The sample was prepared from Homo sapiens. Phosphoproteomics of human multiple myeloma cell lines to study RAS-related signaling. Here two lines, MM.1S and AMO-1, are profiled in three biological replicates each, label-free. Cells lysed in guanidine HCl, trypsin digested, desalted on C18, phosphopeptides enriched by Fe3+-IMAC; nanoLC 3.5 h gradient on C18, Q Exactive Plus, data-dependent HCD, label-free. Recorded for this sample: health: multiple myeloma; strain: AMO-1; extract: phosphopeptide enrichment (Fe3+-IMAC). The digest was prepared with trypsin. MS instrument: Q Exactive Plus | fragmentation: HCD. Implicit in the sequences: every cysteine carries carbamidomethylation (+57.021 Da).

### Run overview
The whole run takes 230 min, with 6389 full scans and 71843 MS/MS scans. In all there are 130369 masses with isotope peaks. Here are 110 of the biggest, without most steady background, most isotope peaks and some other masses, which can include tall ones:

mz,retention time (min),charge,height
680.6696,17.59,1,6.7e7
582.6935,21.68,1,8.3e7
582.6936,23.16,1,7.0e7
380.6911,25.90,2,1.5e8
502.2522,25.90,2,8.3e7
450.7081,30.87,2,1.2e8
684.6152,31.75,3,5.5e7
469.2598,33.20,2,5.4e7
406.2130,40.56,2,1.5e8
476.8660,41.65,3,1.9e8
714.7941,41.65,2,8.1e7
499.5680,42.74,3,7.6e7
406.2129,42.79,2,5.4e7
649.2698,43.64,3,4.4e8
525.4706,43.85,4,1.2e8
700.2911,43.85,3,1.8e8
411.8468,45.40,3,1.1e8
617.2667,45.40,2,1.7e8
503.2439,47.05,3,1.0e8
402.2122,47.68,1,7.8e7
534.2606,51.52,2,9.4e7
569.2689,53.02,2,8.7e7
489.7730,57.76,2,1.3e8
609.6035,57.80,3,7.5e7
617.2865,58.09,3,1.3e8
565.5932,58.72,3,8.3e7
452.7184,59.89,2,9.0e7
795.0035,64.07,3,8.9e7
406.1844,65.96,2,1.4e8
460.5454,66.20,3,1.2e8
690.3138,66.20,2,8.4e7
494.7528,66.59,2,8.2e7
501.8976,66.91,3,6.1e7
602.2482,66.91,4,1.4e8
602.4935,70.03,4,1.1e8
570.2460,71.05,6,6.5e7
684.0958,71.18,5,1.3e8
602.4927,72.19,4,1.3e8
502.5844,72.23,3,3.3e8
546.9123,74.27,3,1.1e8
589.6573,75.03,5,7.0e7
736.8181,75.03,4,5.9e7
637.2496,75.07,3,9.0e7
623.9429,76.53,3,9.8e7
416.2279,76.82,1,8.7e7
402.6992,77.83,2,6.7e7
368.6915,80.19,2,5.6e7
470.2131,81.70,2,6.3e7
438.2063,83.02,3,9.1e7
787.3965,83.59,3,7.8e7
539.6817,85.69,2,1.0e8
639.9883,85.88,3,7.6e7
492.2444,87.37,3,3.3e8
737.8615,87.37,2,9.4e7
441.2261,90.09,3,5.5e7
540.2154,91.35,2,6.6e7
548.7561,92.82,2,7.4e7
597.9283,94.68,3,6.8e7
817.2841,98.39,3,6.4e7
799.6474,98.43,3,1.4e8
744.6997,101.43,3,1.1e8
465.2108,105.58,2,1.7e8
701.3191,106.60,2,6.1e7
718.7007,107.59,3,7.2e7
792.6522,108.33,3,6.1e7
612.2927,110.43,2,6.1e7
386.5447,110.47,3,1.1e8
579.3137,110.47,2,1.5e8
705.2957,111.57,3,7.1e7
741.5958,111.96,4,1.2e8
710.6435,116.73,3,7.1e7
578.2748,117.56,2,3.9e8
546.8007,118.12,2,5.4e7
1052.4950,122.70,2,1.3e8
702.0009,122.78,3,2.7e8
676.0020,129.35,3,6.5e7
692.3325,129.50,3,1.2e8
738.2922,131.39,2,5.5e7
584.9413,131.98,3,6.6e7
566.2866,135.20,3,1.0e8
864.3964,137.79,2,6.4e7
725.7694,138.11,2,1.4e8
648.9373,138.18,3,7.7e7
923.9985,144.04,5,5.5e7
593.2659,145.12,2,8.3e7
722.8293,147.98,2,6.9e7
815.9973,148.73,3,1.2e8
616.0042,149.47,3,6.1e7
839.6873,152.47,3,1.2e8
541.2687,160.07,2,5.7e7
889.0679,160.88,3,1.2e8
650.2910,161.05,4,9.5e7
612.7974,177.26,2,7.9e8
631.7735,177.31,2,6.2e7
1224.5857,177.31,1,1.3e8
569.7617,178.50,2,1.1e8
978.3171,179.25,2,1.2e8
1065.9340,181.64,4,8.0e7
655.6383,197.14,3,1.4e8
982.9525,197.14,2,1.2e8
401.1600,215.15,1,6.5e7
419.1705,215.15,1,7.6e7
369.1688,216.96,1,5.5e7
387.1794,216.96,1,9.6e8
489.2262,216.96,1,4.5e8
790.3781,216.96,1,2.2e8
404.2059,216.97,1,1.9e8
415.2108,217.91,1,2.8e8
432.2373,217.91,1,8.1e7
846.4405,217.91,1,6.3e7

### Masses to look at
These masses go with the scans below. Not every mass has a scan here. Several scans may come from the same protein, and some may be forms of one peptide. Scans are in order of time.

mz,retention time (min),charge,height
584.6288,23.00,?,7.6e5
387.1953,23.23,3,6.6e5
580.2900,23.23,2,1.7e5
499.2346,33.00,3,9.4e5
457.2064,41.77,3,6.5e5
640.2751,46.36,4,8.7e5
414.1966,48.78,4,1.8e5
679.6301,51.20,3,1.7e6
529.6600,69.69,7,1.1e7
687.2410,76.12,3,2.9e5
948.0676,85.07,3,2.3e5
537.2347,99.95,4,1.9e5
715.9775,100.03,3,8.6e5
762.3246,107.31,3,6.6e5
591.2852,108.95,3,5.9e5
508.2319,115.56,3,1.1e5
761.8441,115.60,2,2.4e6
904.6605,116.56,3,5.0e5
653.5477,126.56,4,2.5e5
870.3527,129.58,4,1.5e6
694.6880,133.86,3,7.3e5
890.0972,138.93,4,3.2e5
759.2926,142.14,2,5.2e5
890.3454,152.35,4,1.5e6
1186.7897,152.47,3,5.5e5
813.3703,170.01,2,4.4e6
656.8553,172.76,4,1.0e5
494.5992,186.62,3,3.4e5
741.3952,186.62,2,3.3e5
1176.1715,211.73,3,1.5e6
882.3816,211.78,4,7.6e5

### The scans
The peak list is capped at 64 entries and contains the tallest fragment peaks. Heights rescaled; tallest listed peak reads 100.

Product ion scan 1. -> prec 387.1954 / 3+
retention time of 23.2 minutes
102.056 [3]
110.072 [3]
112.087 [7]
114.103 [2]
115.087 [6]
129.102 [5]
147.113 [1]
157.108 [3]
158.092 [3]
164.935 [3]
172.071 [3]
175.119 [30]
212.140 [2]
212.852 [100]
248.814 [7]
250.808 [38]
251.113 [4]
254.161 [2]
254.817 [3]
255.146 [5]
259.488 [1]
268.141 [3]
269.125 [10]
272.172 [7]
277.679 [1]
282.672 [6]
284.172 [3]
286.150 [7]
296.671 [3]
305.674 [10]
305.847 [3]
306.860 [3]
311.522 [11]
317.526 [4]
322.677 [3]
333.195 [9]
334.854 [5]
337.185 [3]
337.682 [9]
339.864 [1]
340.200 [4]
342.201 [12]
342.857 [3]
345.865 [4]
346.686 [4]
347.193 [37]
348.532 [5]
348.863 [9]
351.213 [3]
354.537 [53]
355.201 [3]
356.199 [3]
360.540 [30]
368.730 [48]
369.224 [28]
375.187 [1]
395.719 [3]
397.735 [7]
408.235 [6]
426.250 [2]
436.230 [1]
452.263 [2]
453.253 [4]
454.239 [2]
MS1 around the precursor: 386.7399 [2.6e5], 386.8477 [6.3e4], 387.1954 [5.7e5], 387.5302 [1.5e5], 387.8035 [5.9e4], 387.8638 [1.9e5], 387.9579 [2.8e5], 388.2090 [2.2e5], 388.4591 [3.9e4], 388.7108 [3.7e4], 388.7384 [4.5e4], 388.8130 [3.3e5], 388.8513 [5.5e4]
Interpreted peaks: 175.119 [y1], 272.172 [y2], 369.224 [y3], 286.150 [b2], 454.239 [b4], 305.674 [b5++], 157.108 [y1-H2O], 158.092 [y1-NH3], 254.161 [y2-H2O], 255.146 [y2-NH3], 351.213 [y3-H2O], 452.263 [y4-H3PO4], 340.200 [y6-H3PO4++], 268.141 [b2-H2O], 269.125 [b2-NH3], 436.230 [b4-H2O], 296.671 [b5-H2O++], 347.193 [b6-H3PO4++], 395.719 [b7-H3PO4++], 102.056 [a1], 354.537 [p-H3PO4+++], 112.087 [R-NH3 immonium]
Ranked matches:
1) ERPART[Phospho]PPR: 99%
From: Zinc finger CCCH domain-containing protein 18 (ZC3H18, Q86VM9)

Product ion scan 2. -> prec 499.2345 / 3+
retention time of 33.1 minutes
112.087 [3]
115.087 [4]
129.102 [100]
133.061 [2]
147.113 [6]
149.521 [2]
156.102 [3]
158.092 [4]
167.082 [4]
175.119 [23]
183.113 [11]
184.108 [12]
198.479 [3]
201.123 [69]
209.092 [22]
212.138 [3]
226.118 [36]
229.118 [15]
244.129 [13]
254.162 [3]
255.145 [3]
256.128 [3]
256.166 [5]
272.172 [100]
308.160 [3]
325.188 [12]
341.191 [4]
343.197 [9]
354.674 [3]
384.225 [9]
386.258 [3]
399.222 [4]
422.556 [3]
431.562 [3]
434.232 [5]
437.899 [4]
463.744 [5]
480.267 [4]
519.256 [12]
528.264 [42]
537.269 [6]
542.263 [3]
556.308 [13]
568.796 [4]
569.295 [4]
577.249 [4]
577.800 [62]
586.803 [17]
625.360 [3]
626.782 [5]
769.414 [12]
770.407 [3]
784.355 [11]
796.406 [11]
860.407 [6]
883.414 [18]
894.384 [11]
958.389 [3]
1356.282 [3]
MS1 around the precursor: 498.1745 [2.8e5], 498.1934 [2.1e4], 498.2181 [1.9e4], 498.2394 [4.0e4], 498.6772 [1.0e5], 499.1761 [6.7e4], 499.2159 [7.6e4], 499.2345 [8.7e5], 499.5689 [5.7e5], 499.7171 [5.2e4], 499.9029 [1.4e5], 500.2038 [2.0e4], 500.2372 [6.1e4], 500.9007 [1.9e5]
Interpreted peaks: 175.119 [y1], 272.172 [y2], 577.249 [y9++], 626.782 [y10++], 244.129 [b2], 343.197 [b3], 158.092 [y1-NH3], 254.162 [y2-H2O], 255.145 [y2-NH3], 341.191 [y3-H3PO4], 399.222 [y7-H3PO4++], 463.744 [y8-H3PO4++], 528.264 [y9-H3PO4++], 577.800 [y10-H3PO4++], 226.118 [b2-H2O], 325.188 [b3-H2O], 784.355 [b7-H2O], 883.414 [b8-H2O], 201.123 [internal-VE-CO], 229.118 [internal-VE], 112.087 [R-NH3 immonium]
Ranked matches:
1) DKVEENSVRS[Phospho]PR: 98%
From: PHD finger protein 3 (PHF3, Q92576)

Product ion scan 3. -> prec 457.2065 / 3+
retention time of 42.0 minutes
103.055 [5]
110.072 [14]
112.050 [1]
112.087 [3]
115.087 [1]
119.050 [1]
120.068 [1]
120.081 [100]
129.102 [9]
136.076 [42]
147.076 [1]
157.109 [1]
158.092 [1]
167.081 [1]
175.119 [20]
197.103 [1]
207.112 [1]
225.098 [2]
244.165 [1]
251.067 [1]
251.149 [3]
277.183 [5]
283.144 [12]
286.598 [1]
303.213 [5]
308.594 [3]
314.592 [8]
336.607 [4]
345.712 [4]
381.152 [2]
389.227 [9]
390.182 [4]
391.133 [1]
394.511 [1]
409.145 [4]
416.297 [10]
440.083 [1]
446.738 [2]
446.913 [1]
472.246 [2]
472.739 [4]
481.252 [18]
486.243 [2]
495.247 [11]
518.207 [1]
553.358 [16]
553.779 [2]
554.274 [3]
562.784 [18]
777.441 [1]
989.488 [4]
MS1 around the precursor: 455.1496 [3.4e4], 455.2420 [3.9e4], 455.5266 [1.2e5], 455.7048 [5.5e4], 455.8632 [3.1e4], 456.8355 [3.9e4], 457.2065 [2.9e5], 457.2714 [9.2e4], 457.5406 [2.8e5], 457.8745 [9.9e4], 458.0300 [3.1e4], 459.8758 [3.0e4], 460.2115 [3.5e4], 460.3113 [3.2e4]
Interpreted peaks: 175.119 [y1], 303.213 [y2], 416.297 [y3], 553.358 [y4], 277.183 [y4++], 345.712 [y5++], 777.441 [y6], 389.227 [y6++], 446.738 [y7++], 157.109 [y1-H2O], 158.092 [y1-NH3], 481.252 [y8-H3PO4++], 562.784 [y9-H3PO4++], 283.144 [a2], 197.103 [internal-SH-CO], 225.098 [internal-SH], 251.149 [internal-HL], 110.072 [H immonium], 112.087 [R-NH3 immonium], 120.081 [F immonium], 136.076 [Y immonium]
Ranked matches:
1) FYS[Phospho]DSHHLKR: 99%
From: PHD finger protein 3 (PHF3, Q92576)

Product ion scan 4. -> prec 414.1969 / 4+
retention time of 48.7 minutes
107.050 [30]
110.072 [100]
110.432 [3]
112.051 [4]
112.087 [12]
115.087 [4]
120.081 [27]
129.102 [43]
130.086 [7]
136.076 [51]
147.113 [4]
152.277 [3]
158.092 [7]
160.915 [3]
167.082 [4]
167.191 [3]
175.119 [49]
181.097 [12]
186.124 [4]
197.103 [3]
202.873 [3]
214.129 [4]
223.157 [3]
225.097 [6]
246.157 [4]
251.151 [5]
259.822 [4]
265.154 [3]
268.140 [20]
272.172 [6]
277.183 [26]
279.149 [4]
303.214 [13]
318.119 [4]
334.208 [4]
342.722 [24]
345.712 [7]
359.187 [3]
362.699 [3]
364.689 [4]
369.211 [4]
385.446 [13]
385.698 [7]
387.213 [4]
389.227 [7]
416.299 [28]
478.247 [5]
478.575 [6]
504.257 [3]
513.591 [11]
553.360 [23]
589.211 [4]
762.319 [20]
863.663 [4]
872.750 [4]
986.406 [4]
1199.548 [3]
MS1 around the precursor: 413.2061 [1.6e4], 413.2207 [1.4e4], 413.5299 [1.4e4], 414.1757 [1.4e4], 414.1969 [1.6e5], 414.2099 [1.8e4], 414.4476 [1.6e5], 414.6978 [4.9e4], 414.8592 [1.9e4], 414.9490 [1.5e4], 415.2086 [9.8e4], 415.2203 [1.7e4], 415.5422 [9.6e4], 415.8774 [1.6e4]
Against scan 3, this peptide measures about 284.16 Da heavier. Shared peaks include that scan's y1, y2, y3, y4, y4++, y5++ and y6++.
Interpreted peaks: 175.119 [y1], 303.214 [y2], 416.299 [y3], 553.360 [y4], 277.183 [y4++], 345.712 [y5++], 389.227 [y6++], 259.822 [y6+++], 158.092 [y1-NH3], 268.140 [b2-NH3], 197.103 [internal-SH-CO], 223.157 [internal-HL-CO], 225.097 [internal-SH], 251.151 [internal-HL], 110.072 [H immonium], 112.087 [R-NH3 immonium], 120.081 [F immonium], 136.076 [Y immonium]
Ranked matches:
1) QRFY[Phospho]SDSHHLKR: 55%
2) QRFYS[Phospho]DSHHLKR: 45%
From: PHD finger protein 3 (PHF3, Q92576)

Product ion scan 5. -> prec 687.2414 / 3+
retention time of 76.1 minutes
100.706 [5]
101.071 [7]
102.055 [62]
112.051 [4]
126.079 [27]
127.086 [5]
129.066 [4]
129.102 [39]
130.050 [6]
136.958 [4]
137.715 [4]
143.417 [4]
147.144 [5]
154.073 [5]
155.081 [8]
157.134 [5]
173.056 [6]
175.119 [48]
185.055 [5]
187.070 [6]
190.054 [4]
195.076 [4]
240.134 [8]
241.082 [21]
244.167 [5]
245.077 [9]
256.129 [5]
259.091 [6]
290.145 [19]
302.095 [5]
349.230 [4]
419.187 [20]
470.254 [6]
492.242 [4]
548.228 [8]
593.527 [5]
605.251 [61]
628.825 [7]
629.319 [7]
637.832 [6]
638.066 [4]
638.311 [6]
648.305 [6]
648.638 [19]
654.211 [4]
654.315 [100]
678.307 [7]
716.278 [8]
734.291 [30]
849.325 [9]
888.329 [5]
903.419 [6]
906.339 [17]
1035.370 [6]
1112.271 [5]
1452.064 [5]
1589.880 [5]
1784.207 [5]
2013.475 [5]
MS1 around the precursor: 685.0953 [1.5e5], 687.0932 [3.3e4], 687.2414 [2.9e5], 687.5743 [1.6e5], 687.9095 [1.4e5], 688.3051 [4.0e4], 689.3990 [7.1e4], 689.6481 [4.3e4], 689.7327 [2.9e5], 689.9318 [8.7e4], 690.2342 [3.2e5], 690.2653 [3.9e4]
Interpreted peaks: 175.119 [y1], 290.145 [y2], 419.187 [y3], 548.228 [y4], 605.251 [y5], 734.291 [y6], 849.325 [y7], 906.339 [y8], 1035.370 [y9], 155.081 [b2], 256.129 [b3], 716.278 [y6-H2O], 888.329 [y8-H2O], 127.086 [a2], 302.095 [internal-EGD], 102.055 [E immonium]
Ranked matches:
1) GPTSS[Phospho]PCEEEGDEGEEDR: 75%
2) GPTS[Phospho]SPCEEEGDEGEEDR: 20%
From: Zinc finger CCCH domain-containing protein 18 (ZC3H18, Q86VM9)

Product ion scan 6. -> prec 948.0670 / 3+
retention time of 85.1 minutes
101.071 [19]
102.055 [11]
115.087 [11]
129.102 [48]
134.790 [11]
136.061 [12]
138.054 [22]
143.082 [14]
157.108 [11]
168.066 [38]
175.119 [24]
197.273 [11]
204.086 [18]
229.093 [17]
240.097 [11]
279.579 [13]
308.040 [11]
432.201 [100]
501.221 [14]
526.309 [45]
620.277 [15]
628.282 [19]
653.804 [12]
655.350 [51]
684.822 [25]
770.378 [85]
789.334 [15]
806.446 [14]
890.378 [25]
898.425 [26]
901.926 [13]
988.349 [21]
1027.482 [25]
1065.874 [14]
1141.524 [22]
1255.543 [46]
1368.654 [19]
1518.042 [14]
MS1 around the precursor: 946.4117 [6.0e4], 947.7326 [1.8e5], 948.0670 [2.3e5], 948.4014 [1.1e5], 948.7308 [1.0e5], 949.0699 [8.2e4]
Interpreted peaks: 175.119 [y1], 432.201 [y3], 988.349 [y8], 526.309 [b4], 655.350 [b5], 770.378 [b6], 898.425 [b7], 1027.482 [b8], 1141.524 [b9], 1255.543 [b10], 628.282 [b10++], 1368.654 [b11], 684.822 [b11++], 157.108 [y1-H2O], 501.221 [y4-H3PO4], 789.334 [y7-H3PO4], 890.378 [y8-H3PO4], 229.093 [internal-NN], 101.071 [Q immonium], 102.055 [E immonium]
Ranked matches:
1) RQLQEDQENNLQDNQTSNSS[Phospho]PCR isolated at M+1: 95%
From: PHD finger protein 3 (PHF3, Q92576)

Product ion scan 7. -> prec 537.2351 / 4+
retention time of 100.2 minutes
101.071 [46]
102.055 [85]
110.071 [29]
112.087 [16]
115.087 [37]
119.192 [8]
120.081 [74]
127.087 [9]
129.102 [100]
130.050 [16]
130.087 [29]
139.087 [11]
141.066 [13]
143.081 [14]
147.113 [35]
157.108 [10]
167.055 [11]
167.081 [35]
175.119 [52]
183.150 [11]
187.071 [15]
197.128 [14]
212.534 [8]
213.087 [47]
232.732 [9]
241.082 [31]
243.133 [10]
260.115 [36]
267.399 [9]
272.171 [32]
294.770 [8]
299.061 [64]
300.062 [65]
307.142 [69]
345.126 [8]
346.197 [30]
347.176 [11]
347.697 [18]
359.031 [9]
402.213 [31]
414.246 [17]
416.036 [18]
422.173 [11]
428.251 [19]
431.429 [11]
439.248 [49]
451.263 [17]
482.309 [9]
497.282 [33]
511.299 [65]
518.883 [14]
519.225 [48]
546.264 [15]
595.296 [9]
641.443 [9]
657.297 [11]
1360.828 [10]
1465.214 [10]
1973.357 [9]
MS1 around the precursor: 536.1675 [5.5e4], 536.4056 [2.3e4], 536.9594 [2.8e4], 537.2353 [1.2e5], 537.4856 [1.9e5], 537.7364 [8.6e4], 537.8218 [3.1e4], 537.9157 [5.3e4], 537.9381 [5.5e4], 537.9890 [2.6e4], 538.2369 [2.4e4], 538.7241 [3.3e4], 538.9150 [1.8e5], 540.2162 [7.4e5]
Interpreted peaks: 147.113 [y1], 307.142 [y2], 422.173 [y3], 519.225 [y4], 260.115 [y4++], 129.102 [y1-H2O], 130.087 [y1-NH3], 428.251 [b7-H2O++], 101.071 [Q immonium], 102.055 [E immonium], 112.087 [R-NH3 immonium], 120.081 [F immonium]
Ranked matches:
1) KRAFQLEEGEET[Phospho]EPDCK: 90%
From: Coilin (COIL, P38432)

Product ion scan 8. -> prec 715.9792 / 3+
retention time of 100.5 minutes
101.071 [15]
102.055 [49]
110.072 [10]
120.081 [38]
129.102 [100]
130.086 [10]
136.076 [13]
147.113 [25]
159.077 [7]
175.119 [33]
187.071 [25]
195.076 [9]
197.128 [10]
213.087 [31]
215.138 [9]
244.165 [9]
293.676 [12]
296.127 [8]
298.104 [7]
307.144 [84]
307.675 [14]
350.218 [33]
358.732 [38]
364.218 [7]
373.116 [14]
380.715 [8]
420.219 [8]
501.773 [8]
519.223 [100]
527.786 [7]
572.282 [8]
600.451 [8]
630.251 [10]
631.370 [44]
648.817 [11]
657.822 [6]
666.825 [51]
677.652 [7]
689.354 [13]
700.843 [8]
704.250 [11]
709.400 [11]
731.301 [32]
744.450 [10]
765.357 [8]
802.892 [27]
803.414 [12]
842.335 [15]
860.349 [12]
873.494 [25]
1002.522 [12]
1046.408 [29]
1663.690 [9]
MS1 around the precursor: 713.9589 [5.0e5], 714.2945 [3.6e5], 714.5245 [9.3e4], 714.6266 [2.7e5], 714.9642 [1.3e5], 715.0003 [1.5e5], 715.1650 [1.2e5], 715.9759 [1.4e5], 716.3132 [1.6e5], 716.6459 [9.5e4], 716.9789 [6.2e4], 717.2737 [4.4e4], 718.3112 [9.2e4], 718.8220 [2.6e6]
The same neutral mass as scan 7, at another charge and at about the same time. Shared peaks include scan 7's y1, y2 and y4.
Interpreted peaks: 147.113 [y1], 307.144 [y2], 519.223 [y4], 631.370 [b5], 744.450 [b6], 873.494 [b7], 501.773 [b8++], 129.102 [y1-H2O], 130.086 [y1-NH3], 630.251 [y5-H2O], 731.301 [y6-H3PO4], 860.349 [y7-H3PO4], 1046.408 [y9-H3PO4], 307.675 [b5-NH3++], 364.218 [b6-NH3++], 700.843 [b12-H3PO4++], 159.077 [internal-EG-CO], 187.071 [internal-EG], 213.087 [internal-PD], 373.116 [internal-PDC], 101.071 [Q immonium], 102.055 [E immonium], 120.081 [F immonium]
Ranked matches:
1) KRAFQLEEGEET[Phospho]EPDCK: 99%
From: Coilin (COIL, P38432)

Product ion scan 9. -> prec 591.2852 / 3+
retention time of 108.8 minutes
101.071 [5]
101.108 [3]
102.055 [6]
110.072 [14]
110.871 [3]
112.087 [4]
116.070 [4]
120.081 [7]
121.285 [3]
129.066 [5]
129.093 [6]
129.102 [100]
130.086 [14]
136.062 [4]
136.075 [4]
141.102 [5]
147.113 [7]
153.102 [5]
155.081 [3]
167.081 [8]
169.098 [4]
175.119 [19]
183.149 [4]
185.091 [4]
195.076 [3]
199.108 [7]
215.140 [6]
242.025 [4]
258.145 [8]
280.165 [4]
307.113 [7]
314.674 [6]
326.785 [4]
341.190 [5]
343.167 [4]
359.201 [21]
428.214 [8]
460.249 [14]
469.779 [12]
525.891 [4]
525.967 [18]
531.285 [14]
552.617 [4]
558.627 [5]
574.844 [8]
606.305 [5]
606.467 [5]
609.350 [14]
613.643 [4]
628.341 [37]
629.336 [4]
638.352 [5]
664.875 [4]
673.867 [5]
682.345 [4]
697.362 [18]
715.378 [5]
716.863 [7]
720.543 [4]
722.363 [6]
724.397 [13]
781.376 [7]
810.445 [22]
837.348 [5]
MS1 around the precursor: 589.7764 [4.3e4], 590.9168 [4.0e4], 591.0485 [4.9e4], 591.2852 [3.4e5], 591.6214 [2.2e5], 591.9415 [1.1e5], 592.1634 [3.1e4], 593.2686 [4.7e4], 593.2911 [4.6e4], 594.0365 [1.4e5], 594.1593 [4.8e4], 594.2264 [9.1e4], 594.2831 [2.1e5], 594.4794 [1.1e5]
Interpreted peaks: 175.119 [y1], 359.201 [y3], 460.249 [y4], 531.285 [y5], 628.341 [y6], 314.674 [y6++], 341.190 [y3-H2O], 697.362 [y7-H3PO4], 810.445 [y8-H3PO4], 469.779 [y9-H3PO4++], 574.844 [y11-H3PO4++], 428.214 [b4-H3PO4], 638.352 [b6-H3PO4], 101.108 [a1], 558.627 [p-H3PO4+++], 102.055 [E immonium], 112.087 [R-NH3 immonium]
Ranked matches:
1) KTES[Phospho]PIKLS[Phospho]PATPSR: 90%
2) KT[Phospho]ESPIKLS[Phospho]PATPSR: 10%
From: ATPase MORC2 (MORC2, Q9Y6X9)

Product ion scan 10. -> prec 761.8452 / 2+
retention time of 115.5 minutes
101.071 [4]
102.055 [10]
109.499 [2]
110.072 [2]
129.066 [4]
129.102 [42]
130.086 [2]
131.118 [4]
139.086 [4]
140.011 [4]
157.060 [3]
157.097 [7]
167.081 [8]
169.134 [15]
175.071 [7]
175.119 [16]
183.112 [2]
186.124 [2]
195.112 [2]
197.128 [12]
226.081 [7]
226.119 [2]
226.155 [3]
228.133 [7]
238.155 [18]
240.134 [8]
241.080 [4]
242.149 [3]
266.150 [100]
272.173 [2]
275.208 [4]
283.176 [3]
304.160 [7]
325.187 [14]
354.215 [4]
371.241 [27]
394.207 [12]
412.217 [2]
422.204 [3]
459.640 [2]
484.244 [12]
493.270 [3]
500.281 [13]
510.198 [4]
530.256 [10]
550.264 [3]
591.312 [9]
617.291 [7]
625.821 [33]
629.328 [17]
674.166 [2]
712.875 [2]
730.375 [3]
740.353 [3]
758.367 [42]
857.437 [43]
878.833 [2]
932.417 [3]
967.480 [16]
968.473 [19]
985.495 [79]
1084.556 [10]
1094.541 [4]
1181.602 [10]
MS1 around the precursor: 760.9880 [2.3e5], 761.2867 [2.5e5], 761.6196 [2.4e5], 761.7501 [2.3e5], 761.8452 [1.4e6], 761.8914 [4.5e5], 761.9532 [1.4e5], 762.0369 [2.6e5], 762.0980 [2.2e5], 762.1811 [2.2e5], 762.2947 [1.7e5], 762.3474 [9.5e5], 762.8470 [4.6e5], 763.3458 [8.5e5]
Interpreted peaks: 175.119 [y1], 371.241 [y3], 500.281 [y4], 629.328 [y5], 758.367 [y6], 857.437 [y7], 985.495 [y8], 1084.556 [y9], 591.312 [y10++], 175.071 [b2], 354.215 [y3-NH3], 740.353 [y6-H2O], 967.480 [y8-H2O], 968.473 [y8-NH3], 484.244 [y8-H2O++], 625.821 [y11-H3PO4++], 157.060 [b2-H2O], 169.134 [internal-PV-CO], 197.128 [internal-PV], 228.133 [internal-VQ], 325.187 [internal-PVQ], 101.071 [Q immonium], 102.055 [E immonium]
Ranked matches:
1) SSS[Phospho]PVQVEEEPVR: 99%
From: Phosphatase and actin regulator 4 (PHACTR4, Q8IZ21)

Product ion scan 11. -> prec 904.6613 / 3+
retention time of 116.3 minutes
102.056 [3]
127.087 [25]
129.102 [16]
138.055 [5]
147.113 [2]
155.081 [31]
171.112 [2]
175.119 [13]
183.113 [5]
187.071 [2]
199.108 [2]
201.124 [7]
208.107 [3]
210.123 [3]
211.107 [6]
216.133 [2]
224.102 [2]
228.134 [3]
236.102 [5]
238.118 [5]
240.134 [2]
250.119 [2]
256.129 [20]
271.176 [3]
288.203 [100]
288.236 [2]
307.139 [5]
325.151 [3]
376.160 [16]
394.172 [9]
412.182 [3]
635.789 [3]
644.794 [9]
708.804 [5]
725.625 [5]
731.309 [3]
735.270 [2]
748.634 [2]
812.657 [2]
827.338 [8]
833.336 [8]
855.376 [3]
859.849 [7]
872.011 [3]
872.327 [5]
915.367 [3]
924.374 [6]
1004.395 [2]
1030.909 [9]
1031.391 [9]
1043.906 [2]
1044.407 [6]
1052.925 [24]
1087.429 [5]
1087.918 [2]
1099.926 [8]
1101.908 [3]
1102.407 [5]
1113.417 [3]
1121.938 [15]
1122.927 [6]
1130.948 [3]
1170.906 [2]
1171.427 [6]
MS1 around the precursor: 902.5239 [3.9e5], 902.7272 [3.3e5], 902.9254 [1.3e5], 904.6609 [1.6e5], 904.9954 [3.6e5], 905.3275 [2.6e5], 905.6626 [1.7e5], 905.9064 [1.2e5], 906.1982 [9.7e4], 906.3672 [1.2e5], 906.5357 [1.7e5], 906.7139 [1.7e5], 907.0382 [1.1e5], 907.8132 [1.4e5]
Interpreted peaks: 175.119 [y1], 288.203 [y2], 1101.908 [y18++], 155.081 [b2], 256.129 [b3], 271.176 [y2-NH3], 644.794 [y11-H3PO4++], 859.849 [y15-H3PO4++], 924.374 [y16-H3PO4++], 1004.395 [y17-H3PO4++], 1052.925 [y18-H3PO4++], 238.118 [b3-H2O], 325.151 [b4-H2O], 412.182 [b5-H3PO4], 1113.417 [b11-H3PO4], 127.087 [a2], 228.134 [a3], 171.112 [internal-PT-CO], 187.071 [internal-EG], 199.108 [internal-PT], 102.056 [E immonium], 1102.407 [y18++ isotope]
Ranked matches:
1) GPTSS[Phospho]PCEEEGDEGEEDRT[Phospho]SDLR: 35%
2) GPTSS[Phospho]PCEEEGDEGEEDRTS[Phospho]DLR: 35%
3) GPTS[Phospho]SPCEEEGDEGEEDRT[Phospho]SDLR: 5%
4) GPTS[Phospho]SPCEEEGDEGEEDRTS[Phospho]DLR: 5%
From: Zinc finger CCCH domain-containing protein 18 (ZC3H18, Q86VM9)

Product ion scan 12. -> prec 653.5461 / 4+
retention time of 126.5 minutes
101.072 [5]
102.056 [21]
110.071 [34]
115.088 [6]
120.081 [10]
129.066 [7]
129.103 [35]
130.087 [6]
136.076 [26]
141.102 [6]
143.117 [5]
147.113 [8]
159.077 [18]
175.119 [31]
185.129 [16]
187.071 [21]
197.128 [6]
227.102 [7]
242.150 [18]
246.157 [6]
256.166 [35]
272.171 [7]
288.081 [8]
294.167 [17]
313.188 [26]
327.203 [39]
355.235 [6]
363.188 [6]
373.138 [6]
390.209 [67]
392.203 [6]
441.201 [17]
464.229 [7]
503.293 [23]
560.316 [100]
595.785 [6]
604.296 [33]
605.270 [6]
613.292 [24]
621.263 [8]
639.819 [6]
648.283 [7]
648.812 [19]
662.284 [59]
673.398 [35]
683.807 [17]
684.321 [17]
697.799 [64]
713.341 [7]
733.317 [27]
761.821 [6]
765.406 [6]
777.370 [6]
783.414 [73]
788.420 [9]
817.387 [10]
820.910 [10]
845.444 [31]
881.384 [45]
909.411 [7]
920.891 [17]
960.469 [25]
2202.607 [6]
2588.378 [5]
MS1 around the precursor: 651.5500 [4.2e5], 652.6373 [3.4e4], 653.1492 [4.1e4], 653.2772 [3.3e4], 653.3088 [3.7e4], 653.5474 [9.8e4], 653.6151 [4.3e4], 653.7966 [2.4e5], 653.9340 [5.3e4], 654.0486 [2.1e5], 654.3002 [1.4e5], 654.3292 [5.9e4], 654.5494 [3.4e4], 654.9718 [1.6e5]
Interpreted peaks: 175.119 [y1], 246.157 [y2], 390.209 [y4], 503.293 [y5], 560.316 [y6], 673.398 [y7], 788.420 [y8], 845.444 [y9], 960.469 [y10], 294.167 [b2], 909.411 [b7], 605.270 [b11++], 662.284 [b13++], 697.799 [b14++], 733.317 [b15++], 761.821 [b16++], 363.188 [b3-H3PO4], 464.229 [b4-H3PO4], 613.292 [b13-H3PO4++], 648.812 [b14-H3PO4++], 684.321 [b15-H3PO4++], 777.370 [b17-H3PO4++], 920.891 [b20-H3PO4++], 101.072 [internal-GA-CO], 129.066 [internal-GA], 159.077 [internal-SA], 187.071 [internal-GE], 288.081 [internal-DGD], 102.056 [E immonium], 110.071 [H immonium]
Ranked matches:
1) HRS[Phospho]TPHLDGAGGGAAGEDGDLGLGSAR: 50%
2) HRST[Phospho]PHLDGAGGGAAGEDGDLGLGSAR: 45%
From: Leucine-rich repeat and fibronectin type III domain-containing protein 1 (LRFN1, Q9P244)

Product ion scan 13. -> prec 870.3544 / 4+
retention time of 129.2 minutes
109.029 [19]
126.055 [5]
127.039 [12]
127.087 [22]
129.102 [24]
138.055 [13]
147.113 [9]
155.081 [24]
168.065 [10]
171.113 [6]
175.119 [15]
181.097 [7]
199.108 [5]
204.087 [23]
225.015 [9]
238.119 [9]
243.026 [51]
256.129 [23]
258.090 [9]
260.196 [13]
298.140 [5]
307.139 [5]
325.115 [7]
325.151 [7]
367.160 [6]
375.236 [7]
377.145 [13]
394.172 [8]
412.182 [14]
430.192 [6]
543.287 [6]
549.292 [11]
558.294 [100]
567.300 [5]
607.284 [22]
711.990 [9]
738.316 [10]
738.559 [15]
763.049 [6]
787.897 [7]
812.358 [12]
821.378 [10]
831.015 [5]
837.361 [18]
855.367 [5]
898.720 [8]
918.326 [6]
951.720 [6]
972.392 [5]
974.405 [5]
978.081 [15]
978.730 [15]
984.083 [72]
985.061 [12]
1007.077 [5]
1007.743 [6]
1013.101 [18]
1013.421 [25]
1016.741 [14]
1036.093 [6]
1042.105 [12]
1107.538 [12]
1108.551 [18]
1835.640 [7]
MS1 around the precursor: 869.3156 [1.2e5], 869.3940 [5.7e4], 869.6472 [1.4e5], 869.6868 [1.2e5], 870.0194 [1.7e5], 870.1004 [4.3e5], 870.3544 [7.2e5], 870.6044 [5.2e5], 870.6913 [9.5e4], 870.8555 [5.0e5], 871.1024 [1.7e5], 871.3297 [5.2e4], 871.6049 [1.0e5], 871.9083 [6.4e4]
Interpreted peaks: 175.119 [y1], 375.236 [y3], 607.284 [y10++], 1016.741 [y26+++], 155.081 [b2], 256.129 [b3], 430.192 [b5], 558.294 [y10-H3PO4++], 787.897 [y14-H3PO4++], 238.119 [b3-H2O], 325.151 [b4-H2O], 412.182 [b5-H2O], 127.087 [a2]
Ranked matches:
1) GPTSSPCEEEGDEGEEDRTSDLRDEAS[Phospho]SVTR isolated at M+1: 30%
2) GPTSSPCEEEGDEGEEDRTSDLRDEASS[Phospho]VTR isolated at M+1: 25%
From: Zinc finger CCCH domain-containing protein 18 (ZC3H18, Q86VM9), if the peptide is right

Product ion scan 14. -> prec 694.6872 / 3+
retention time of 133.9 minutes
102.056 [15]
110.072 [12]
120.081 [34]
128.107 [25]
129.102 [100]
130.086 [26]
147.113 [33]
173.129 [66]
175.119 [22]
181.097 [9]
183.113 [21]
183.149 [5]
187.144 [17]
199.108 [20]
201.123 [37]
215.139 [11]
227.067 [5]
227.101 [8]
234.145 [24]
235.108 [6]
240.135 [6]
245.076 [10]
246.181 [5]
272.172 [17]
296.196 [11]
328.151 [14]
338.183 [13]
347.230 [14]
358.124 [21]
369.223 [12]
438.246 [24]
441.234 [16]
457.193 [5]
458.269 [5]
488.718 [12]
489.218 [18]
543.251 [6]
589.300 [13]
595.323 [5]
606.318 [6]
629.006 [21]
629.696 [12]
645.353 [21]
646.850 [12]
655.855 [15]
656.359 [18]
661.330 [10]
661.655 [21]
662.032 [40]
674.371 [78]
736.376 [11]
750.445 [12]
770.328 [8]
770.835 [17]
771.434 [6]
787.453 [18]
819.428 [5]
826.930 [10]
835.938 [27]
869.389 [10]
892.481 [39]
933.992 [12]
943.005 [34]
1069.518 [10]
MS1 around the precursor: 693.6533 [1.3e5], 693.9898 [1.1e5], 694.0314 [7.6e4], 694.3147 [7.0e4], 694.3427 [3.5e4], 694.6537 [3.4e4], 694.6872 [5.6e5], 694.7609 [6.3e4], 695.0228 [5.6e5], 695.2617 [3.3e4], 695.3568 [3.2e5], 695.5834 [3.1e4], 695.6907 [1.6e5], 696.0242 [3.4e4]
Interpreted peaks: 147.113 [y1], 234.145 [y2], 347.230 [y3], 674.371 [y6], 787.453 [y7], 201.123 [b2], 129.102 [y1-H2O], 130.086 [y1-NH3], 656.359 [y6-H2O], 835.938 [y15-H3PO4++], 892.481 [y16-H3PO4++], 943.005 [y17-H3PO4++], 183.113 [b2-H2O], 296.196 [b3-H2O], 1069.518 [b10-H3PO4], 655.855 [b12-H3PO4++], 819.428 [b15-H3PO4++], 173.129 [a2], 662.032 [p-H3PO4+++], 181.097 [internal-PT-H2O], 187.144 [internal-TL-CO], 199.108 [internal-PT], 215.139 [internal-TL], 328.151 [internal-PTE], 441.234 [internal-LPTE], 102.056 [E immonium]
Ranked matches:
1) VTLEARNS[Phospho]SEKLPTELSK: 50%
2) VTLEARNSS[Phospho]EKLPTELSK: 45%
From: Coilin (COIL, P38432)

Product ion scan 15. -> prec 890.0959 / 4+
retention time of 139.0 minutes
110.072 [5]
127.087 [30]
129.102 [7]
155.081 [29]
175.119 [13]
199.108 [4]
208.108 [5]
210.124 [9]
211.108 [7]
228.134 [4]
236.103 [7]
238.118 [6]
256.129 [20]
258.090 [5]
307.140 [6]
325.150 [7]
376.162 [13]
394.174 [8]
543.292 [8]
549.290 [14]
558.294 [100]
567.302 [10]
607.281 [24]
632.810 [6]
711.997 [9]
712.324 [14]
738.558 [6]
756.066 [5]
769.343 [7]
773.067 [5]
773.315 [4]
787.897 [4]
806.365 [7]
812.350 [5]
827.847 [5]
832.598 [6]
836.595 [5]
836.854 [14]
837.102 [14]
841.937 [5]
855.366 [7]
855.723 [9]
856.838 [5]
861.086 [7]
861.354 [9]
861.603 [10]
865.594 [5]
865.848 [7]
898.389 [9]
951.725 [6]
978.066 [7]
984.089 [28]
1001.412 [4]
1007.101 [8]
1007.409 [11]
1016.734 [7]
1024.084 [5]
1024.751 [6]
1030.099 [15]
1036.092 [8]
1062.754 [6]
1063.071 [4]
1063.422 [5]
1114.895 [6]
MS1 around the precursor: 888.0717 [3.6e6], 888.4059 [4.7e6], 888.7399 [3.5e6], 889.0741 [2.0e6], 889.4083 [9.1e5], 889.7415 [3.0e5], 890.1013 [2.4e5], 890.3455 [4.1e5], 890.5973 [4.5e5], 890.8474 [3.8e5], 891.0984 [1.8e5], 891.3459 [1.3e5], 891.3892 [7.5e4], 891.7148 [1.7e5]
Interpreted peaks: 175.119 [y1], 607.281 [y10++], 1016.734 [y26+++], 155.081 [b2], 256.129 [b3], 558.294 [y10-H3PO4++], 787.897 [y14-H3PO4++], 238.118 [b3-H2O], 325.150 [b4-H2O], 127.087 [a2], 228.134 [a3], 865.594 [p-H3PO4++++], 865.848 [p-H3PO4++++ isotope]
Ranked matches:
1) GPTSS[Phospho]PCEEEGDEGEEDRTSDLRDEASS[Phospho]VTR: 15%
2) GPTSS[Phospho]PCEEEGDEGEEDRTSDLRDEAS[Phospho]SVTR: 15%
3) GPTSS[Phospho]PCEEEGDEGEEDRTSDLRDEASSVT[Phospho]R: 5%
4) GPTS[Phospho]SPCEEEGDEGEEDRTSDLRDEASS[Phospho]VTR: 5%
From: Zinc finger CCCH domain-containing protein 18 (ZC3H18, Q86VM9), if the peptide is right

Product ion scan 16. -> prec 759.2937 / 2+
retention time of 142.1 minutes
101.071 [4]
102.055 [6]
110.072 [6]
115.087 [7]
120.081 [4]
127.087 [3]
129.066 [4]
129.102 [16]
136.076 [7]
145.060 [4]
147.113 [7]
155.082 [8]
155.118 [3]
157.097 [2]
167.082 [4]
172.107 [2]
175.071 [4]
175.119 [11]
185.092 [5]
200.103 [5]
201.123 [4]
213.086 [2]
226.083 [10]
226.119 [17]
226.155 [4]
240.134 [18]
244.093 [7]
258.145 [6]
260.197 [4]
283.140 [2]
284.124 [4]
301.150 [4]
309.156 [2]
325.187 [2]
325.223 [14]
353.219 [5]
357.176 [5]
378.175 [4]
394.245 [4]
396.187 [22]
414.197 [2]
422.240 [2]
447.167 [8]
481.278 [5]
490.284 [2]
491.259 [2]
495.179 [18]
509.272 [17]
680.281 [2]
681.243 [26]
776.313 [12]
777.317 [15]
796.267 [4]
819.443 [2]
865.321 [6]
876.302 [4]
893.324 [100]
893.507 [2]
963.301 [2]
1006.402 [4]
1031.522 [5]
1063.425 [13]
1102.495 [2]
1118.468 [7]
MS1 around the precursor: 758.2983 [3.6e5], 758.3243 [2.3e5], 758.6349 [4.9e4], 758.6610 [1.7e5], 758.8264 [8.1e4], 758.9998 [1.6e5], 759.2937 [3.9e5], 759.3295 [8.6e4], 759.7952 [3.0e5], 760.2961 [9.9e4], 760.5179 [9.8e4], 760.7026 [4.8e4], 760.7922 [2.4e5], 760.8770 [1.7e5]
Interpreted peaks: 175.119 [y1], 495.179 [y3], 681.243 [y5], 796.267 [y6], 893.324 [y7], 447.167 [y7++], 1006.402 [y8], 1063.425 [y9], 175.071 [b2], 876.302 [y7-NH3], 244.093 [b3-H3PO4], 357.176 [b4-H3PO4], 414.197 [b5-H3PO4], 185.092 [internal-PD-CO], 213.086 [internal-PD], 284.124 [internal-PDA]
Ranked matches:
1) SSS[Phospho]LGIPDADCCR: 90%
From: Mitogen-activated protein kinase kinase kinase kinase 1 (MAP4K1, Q92918)

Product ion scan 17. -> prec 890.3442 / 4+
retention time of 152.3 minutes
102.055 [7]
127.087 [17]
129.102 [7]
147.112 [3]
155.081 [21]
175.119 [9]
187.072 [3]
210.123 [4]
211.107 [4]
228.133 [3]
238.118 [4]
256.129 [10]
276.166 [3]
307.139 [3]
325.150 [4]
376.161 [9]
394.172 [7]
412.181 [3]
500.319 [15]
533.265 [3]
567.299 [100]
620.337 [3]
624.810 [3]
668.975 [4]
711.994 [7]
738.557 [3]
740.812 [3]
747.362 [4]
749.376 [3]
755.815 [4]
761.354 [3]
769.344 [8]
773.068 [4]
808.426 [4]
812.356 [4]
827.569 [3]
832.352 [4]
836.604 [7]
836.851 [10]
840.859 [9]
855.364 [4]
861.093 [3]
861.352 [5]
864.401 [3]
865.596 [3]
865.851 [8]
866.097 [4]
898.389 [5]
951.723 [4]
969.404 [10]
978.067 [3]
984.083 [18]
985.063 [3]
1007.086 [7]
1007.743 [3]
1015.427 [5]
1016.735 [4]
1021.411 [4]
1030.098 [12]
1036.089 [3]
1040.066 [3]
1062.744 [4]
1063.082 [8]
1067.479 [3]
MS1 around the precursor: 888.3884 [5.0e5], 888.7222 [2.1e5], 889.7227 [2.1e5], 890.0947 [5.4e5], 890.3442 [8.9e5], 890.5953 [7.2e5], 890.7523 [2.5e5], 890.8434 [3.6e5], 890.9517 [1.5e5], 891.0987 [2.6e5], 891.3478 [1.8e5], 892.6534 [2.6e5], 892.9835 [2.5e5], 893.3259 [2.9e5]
Interpreted peaks: 175.119 [y1], 276.166 [y2], 620.337 [y6], 749.376 [y7], 864.401 [y8], 567.299 [y10++], 624.810 [y11++], 1016.735 [y26+++], 155.081 [b2], 256.129 [b3], 1067.479 [y19-H3PO4++], 238.118 [b3-H2O], 325.150 [b4-H2O], 412.181 [b5-H3PO4], 127.087 [a2], 228.133 [a3], 865.596 [p-H3PO4++++], 187.072 [internal-EG], 102.055 [E immonium], 865.851 [p-H3PO4++++ isotope], 866.097 [p-H3PO4++++ 2nd isotope]
Ranked matches:
1) GPTSS[Phospho]PCEEEGDEGEEDRTS[Phospho]DLRDEASSVTR isolated at M+1: 35%
2) GPTSS[Phospho]PCEEEGDEGEEDRT[Phospho]SDLRDEASSVTR isolated at M+1: 25%
3) GPTS[Phospho]SPCEEEGDEGEEDRTS[Phospho]DLRDEASSVTR isolated at M+1: 15%
4) GPTS[Phospho]SPCEEEGDEGEEDRT[Phospho]SDLRDEASSVTR isolated at M+1: 10%
From: Zinc finger CCCH domain-containing protein 18 (ZC3H18, Q86VM9)

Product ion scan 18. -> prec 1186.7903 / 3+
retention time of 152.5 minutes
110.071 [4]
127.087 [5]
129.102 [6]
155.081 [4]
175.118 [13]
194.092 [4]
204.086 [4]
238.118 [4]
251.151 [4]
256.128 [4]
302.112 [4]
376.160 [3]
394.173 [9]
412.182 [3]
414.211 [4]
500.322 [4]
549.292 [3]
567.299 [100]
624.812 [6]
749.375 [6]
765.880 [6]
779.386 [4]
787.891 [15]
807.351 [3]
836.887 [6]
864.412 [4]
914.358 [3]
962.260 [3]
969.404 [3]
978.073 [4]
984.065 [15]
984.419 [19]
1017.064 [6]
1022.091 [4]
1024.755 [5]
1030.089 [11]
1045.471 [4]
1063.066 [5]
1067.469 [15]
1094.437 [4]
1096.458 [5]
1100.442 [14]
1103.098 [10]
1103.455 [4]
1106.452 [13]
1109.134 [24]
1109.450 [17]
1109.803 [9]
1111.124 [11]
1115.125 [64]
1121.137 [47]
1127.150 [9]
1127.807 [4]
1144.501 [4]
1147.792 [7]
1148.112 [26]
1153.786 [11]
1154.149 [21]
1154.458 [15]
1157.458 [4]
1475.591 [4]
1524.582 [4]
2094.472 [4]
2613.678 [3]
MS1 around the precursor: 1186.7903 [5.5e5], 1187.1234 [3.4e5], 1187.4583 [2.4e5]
Interpreted peaks: 175.118 [y1], 549.292 [y5], 749.375 [y7], 864.412 [y8], 567.299 [y10++], 624.812 [y11++], 836.887 [y14++], 1524.582 [y26++], 155.081 [b2], 256.128 [b3], 787.891 [y14-H3PO4++], 1067.469 [y19-H3PO4++], 1475.591 [y26-H3PO4++], 238.118 [b3-H2O], 412.182 [b5-H3PO4], 127.087 [a2], 1153.786 [p-H3PO4+++]
Ranked matches:
1) GPTSS[Phospho]PCEEEGDEGEEDRTS[Phospho]DLRDEASSVTR isolated at M+1: 45%
2) GPTSS[Phospho]PCEEEGDEGEEDRT[Phospho]SDLRDEASSVTR isolated at M+1: 25%
3) GPTS[Phospho]SPCEEEGDEGEEDRTS[Phospho]DLRDEASSVTR isolated at M+1: 10%
4) GPTS[Phospho]SPCEEEGDEGEEDRT[Phospho]SDLRDEASSVTR isolated at M+1: 5%
From: Zinc finger CCCH domain-containing protein 18 (ZC3H18, Q86VM9)

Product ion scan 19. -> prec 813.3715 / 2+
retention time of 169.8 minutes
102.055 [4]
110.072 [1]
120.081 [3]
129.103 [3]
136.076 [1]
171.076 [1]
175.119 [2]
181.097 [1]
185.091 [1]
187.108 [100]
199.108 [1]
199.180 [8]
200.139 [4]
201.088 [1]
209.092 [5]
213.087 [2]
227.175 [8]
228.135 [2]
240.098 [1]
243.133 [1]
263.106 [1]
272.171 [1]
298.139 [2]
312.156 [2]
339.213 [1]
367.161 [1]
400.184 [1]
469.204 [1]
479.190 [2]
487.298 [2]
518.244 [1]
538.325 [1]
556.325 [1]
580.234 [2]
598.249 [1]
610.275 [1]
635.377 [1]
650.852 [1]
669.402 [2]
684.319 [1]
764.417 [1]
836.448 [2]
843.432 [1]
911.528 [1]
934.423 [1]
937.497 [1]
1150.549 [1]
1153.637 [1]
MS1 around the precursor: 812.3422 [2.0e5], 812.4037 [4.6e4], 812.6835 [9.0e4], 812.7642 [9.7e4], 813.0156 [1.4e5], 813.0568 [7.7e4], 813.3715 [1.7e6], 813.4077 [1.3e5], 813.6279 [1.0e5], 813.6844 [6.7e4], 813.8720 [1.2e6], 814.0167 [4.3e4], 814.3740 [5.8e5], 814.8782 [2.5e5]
Interpreted peaks: 187.108 [y2], 227.175 [b2], 934.423 [b8], 298.139 [y3-H2O], 538.325 [b5-H3PO4], 635.377 [b6-H3PO4], 836.448 [b8-H3PO4], 937.497 [b9-H3PO4], 199.180 [a2], 185.091 [internal-PS], 243.133 [internal-IE], 400.184 [internal-PSNT], 102.055 [E immonium]
Ranked matches:
1) LIIES[Phospho]PSNTSSTEPA: 60%
2) LIIESPS[Phospho]NTSSTEPA: 25%
From: Coilin (COIL, P38432)

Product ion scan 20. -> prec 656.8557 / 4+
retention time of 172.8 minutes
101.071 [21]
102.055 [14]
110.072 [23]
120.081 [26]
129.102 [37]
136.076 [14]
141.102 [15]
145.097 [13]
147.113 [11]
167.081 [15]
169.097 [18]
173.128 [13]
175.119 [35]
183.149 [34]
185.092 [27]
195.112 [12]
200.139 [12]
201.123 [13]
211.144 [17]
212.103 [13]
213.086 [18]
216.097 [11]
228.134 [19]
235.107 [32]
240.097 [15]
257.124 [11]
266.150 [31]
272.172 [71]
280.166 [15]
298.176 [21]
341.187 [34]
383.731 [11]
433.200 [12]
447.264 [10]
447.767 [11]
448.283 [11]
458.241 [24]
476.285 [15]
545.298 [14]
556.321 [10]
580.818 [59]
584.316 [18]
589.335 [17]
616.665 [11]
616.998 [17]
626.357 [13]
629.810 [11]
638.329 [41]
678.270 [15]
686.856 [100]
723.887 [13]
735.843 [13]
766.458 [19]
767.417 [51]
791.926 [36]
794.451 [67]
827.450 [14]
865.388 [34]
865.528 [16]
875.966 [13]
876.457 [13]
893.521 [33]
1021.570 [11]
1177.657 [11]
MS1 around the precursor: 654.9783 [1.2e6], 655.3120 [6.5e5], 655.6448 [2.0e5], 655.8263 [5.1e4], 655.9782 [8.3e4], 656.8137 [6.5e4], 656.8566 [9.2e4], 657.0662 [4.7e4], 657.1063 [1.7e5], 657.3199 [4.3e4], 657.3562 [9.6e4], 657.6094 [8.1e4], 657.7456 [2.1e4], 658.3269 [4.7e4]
Interpreted peaks: 175.119 [y1], 272.172 [y2], 865.388 [y7], 433.200 [y7++], 638.329 [y11++], 584.316 [b6], 341.187 [b7++], 794.451 [b8], 893.521 [b9], 447.264 [b9++], 1021.570 [b10], 767.417 [b15++], 556.321 [y5-H3PO4], 589.335 [y11-H3PO4++], 629.810 [y11-NH3++], 145.097 [a2], 766.458 [a8], 865.528 [a9], 266.150 [internal-PAP], 280.166 [internal-LSP-H2O], 298.176 [internal-LSP], 101.071 [Q immonium], 447.767 [b9++ isotope]
Ranked matches:
1) TASRPAPLVQQLSPSLLPNSKS[Phospho]PR: 70%
2) TASRPAPLVQQLSPSLLPNS[Phospho]KSPR: 15%
From: ATPase MORC2 (MORC2, Q9Y6X9)

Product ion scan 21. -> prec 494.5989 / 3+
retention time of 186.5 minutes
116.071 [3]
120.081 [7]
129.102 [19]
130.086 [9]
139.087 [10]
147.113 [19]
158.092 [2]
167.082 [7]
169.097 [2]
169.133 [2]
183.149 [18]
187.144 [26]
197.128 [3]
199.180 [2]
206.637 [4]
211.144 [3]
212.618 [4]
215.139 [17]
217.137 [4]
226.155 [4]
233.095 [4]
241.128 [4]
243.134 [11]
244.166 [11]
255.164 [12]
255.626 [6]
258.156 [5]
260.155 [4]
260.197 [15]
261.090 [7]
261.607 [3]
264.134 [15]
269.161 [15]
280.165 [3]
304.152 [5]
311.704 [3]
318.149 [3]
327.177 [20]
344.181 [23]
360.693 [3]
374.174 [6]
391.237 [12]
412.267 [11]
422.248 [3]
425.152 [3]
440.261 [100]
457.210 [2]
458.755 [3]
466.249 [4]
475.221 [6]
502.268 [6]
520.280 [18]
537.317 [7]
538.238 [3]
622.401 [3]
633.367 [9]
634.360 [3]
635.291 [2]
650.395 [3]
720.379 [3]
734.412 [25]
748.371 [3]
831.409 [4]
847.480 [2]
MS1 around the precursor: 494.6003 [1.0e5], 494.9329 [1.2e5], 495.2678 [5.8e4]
Interpreted peaks: 147.113 [y1], 260.197 [y2], 391.237 [y3], 520.280 [y4], 633.367 [y5], 734.412 [y6], 258.156 [b2], 425.152 [b3], 538.238 [b4], 635.291 [b5], 318.149 [b5++], 748.371 [b6], 129.102 [y1-H2O], 130.086 [y1-NH3], 502.268 [y4-H2O], 241.128 [b2-NH3], 327.177 [b3-H3PO4], 440.261 [b4-H3PO4], 537.317 [b5-H3PO4], 269.161 [b5-H3PO4++], 650.395 [b6-H3PO4], 831.409 [b7-H2O], 720.379 [a6], 183.149 [internal-LP-CO], 187.144 [internal-IT-CO], 197.128 [internal-IT-H2O], 211.144 [internal-LP], 215.139 [internal-IT], 233.095 [internal-EM-CO], 243.134 [internal-IE], 261.090 [internal-EM], 344.181 [internal-TIE], 374.174 [internal-IEM], 475.221 [internal-TIEM]
Ranked matches:
1) TRS[Phospho]LPITIEMLK: 98%
From: Phosphatase and actin regulator 4 (PHACTR4, Q8IZ21)

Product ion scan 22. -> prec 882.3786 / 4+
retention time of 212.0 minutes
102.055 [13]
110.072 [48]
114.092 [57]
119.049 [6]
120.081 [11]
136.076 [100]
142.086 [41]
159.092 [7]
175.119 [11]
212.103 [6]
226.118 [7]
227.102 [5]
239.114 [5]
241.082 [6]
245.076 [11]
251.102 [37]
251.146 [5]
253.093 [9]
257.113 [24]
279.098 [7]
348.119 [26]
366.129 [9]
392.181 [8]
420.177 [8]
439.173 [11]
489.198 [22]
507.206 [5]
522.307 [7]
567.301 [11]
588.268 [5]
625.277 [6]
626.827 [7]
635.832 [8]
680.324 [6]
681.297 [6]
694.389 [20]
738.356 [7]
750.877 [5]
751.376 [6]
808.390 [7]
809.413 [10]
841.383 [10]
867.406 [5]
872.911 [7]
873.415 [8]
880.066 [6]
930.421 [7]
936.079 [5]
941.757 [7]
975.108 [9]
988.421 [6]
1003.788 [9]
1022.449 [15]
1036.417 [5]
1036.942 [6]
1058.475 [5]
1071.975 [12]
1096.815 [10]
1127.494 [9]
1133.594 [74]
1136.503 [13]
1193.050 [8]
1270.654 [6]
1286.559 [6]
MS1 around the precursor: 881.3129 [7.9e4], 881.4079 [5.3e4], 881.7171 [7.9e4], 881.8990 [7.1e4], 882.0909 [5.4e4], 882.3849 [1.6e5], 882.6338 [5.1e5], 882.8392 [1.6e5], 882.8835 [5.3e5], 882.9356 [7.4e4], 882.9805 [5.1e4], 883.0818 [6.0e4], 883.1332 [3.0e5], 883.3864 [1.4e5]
Interpreted peaks: 175.119 [y1], 522.307 [y4], 694.389 [y6], 809.413 [y7], 1133.594 [y10], 567.301 [y10++], 1270.654 [y11], 635.832 [y11++], 750.877 [y13++], 808.390 [y14++], 872.911 [y15++], 930.421 [y16++], 142.086 [b1], 257.113 [b2], 420.177 [b3], 507.206 [b4], 1286.559 [b10], 626.827 [y11-H2O++], 1022.449 [y18-H3PO4++], 1071.975 [y19-H3PO4++], 1136.503 [y20-H3PO4++], 1193.050 [y21-H3PO4++], 489.198 [b4-H2O], 588.268 [b5-H2O], 114.092 [a1], 392.181 [a3], 212.103 [internal-PN], 239.114 [internal-TH], 245.076 [internal-DE], 251.102 [internal-YS], 253.093 [internal-DH], 279.098 [internal-DY], 348.119 [internal-DYS-H2O], 366.129 [internal-DYS], 439.173 [internal-WDH], 102.055 [E immonium], 110.072 [H immonium], 120.081 [F immonium], 136.076 [Y immonium], 159.092 [W immonium], 751.376 [y13++ isotope], 873.415 [y15++ isotope]
Ranked matches:
1) [Acetyl]-VDYSVWDHIEVS[Phospho]DDEDETHPNIDTASLFR: 99%
From: Hsp90 co-chaperone Cdc37 (CDC37, Q16543)

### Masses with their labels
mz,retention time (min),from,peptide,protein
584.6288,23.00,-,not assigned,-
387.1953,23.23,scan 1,ERPART[Phospho]PPR,ZC3H18
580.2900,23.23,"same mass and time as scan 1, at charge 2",ERPART[Phospho]PPR,ZC3H18
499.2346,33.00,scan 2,DKVEENSVRS[Phospho]PR,PHF3
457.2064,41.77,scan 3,FYS[Phospho]DSHHLKR,PHF3
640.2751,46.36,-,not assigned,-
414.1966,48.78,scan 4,QRFY[Phospho]SDSHHLKR (site uncertain),PHF3
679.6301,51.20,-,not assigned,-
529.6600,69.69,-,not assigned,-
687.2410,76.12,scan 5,GPTSS[Phospho]PCEEEGDEGEEDR (site uncertain),ZC3H18
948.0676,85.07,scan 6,RQLQEDQENNLQDNQTSNSS[Phospho]PCR isolated at M+1,PHF3
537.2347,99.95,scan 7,KRAFQLEEGEET[Phospho]EPDCK,COIL
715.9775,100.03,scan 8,KRAFQLEEGEET[Phospho]EPDCK,COIL
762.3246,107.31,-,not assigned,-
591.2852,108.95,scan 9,KTES[Phospho]PIKLS[Phospho]PATPSR (site uncertain),MORC2
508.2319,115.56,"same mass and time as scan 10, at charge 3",SSS[Phospho]PVQVEEEPVR,PHACTR4
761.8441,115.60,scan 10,SSS[Phospho]PVQVEEEPVR,PHACTR4
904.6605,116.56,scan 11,GPTSS[Phospho]PCEEEGDEGEEDRT[Phospho]SDLR (site uncertain),ZC3H18
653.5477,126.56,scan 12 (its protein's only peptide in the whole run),HRS[Phospho]TPHLDGAGGGAAGEDGDLGLGSAR (site uncertain),LRFN1 (rests on one peptide)
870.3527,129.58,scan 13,GPTSSPCEEEGDEGEEDRTSDLRDEAS[Phospho]SVTR isolated at M+1 (only a guess),"ZC3H18, if the peptide is right"
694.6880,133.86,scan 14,VTLEARNS[Phospho]SEKLPTELSK (site uncertain),COIL
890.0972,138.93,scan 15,GPTSS[Phospho]PCEEEGDEGEEDRTSDLRDEASS[Phospho]VTR (only a guess),"ZC3H18, if the peptide is right"
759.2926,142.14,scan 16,SSS[Phospho]LGIPDADCCR,MAP4K1
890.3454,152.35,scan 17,GPTSS[Phospho]PCEEEGDEGEEDRTS[Phospho]DLRDEASSVTR isolated at M+1 (site uncertain),ZC3H18
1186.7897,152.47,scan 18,GPTSS[Phospho]PCEEEGDEGEEDRTS[Phospho]DLRDEASSVTR isolated at M+1 (site uncertain),ZC3H18
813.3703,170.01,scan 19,LIIES[Phospho]PSNTSSTEPA (site uncertain),COIL
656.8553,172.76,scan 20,TASRPAPLVQQLSPSLLPNSKS[Phospho]PR (site uncertain),MORC2
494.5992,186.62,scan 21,TRS[Phospho]LPITIEMLK,PHACTR4
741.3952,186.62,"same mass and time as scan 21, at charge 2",TRS[Phospho]LPITIEMLK,PHACTR4
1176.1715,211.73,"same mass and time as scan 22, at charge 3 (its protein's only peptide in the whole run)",[Acetyl]-VDYSVWDHIEVS[Phospho]DDEDETHPNIDTASLFR,CDC37 (rests on one peptide)
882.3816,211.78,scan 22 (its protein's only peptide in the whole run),[Acetyl]-VDYSVWDHIEVS[Phospho]DDEDETHPNIDTASLFR,CDC37 (rests on one peptide)

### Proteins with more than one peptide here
- Scans 1, 5, 11, 17 and 18: 4 peptides of Zinc finger CCCH domain-containing protein 18 (ZC3H18, Q86VM9). These scans cover residues 91-121 and 672-680 of its 953 residues. Scans 13 and 15 may belong here too.
- Scans 2, 3, 4 and 6: 4 peptides of PHD finger protein 3 (PHF3, Q92576). These scans cover residues 116-127, 1595-1617 and 1921-1932 of its 2039 residues.
- Scans 7, 8, 14 and 19: 3 peptides of Coilin (COIL, P38432). These scans cover residues 111-127, 264-281 and 562-576 of its 576 residues.
- Scans 9 and 20: 2 peptides of ATPase MORC2 (MORC2, Q9Y6X9). These scans cover residues 684-707 and 722-736 of its 1032 residues.
- Scans 10 and 21: 2 peptides of Phosphatase and actin regulator 4 (PHACTR4, Q8IZ21). These scans cover residues 116-128 and 462-473 of its 702 residues.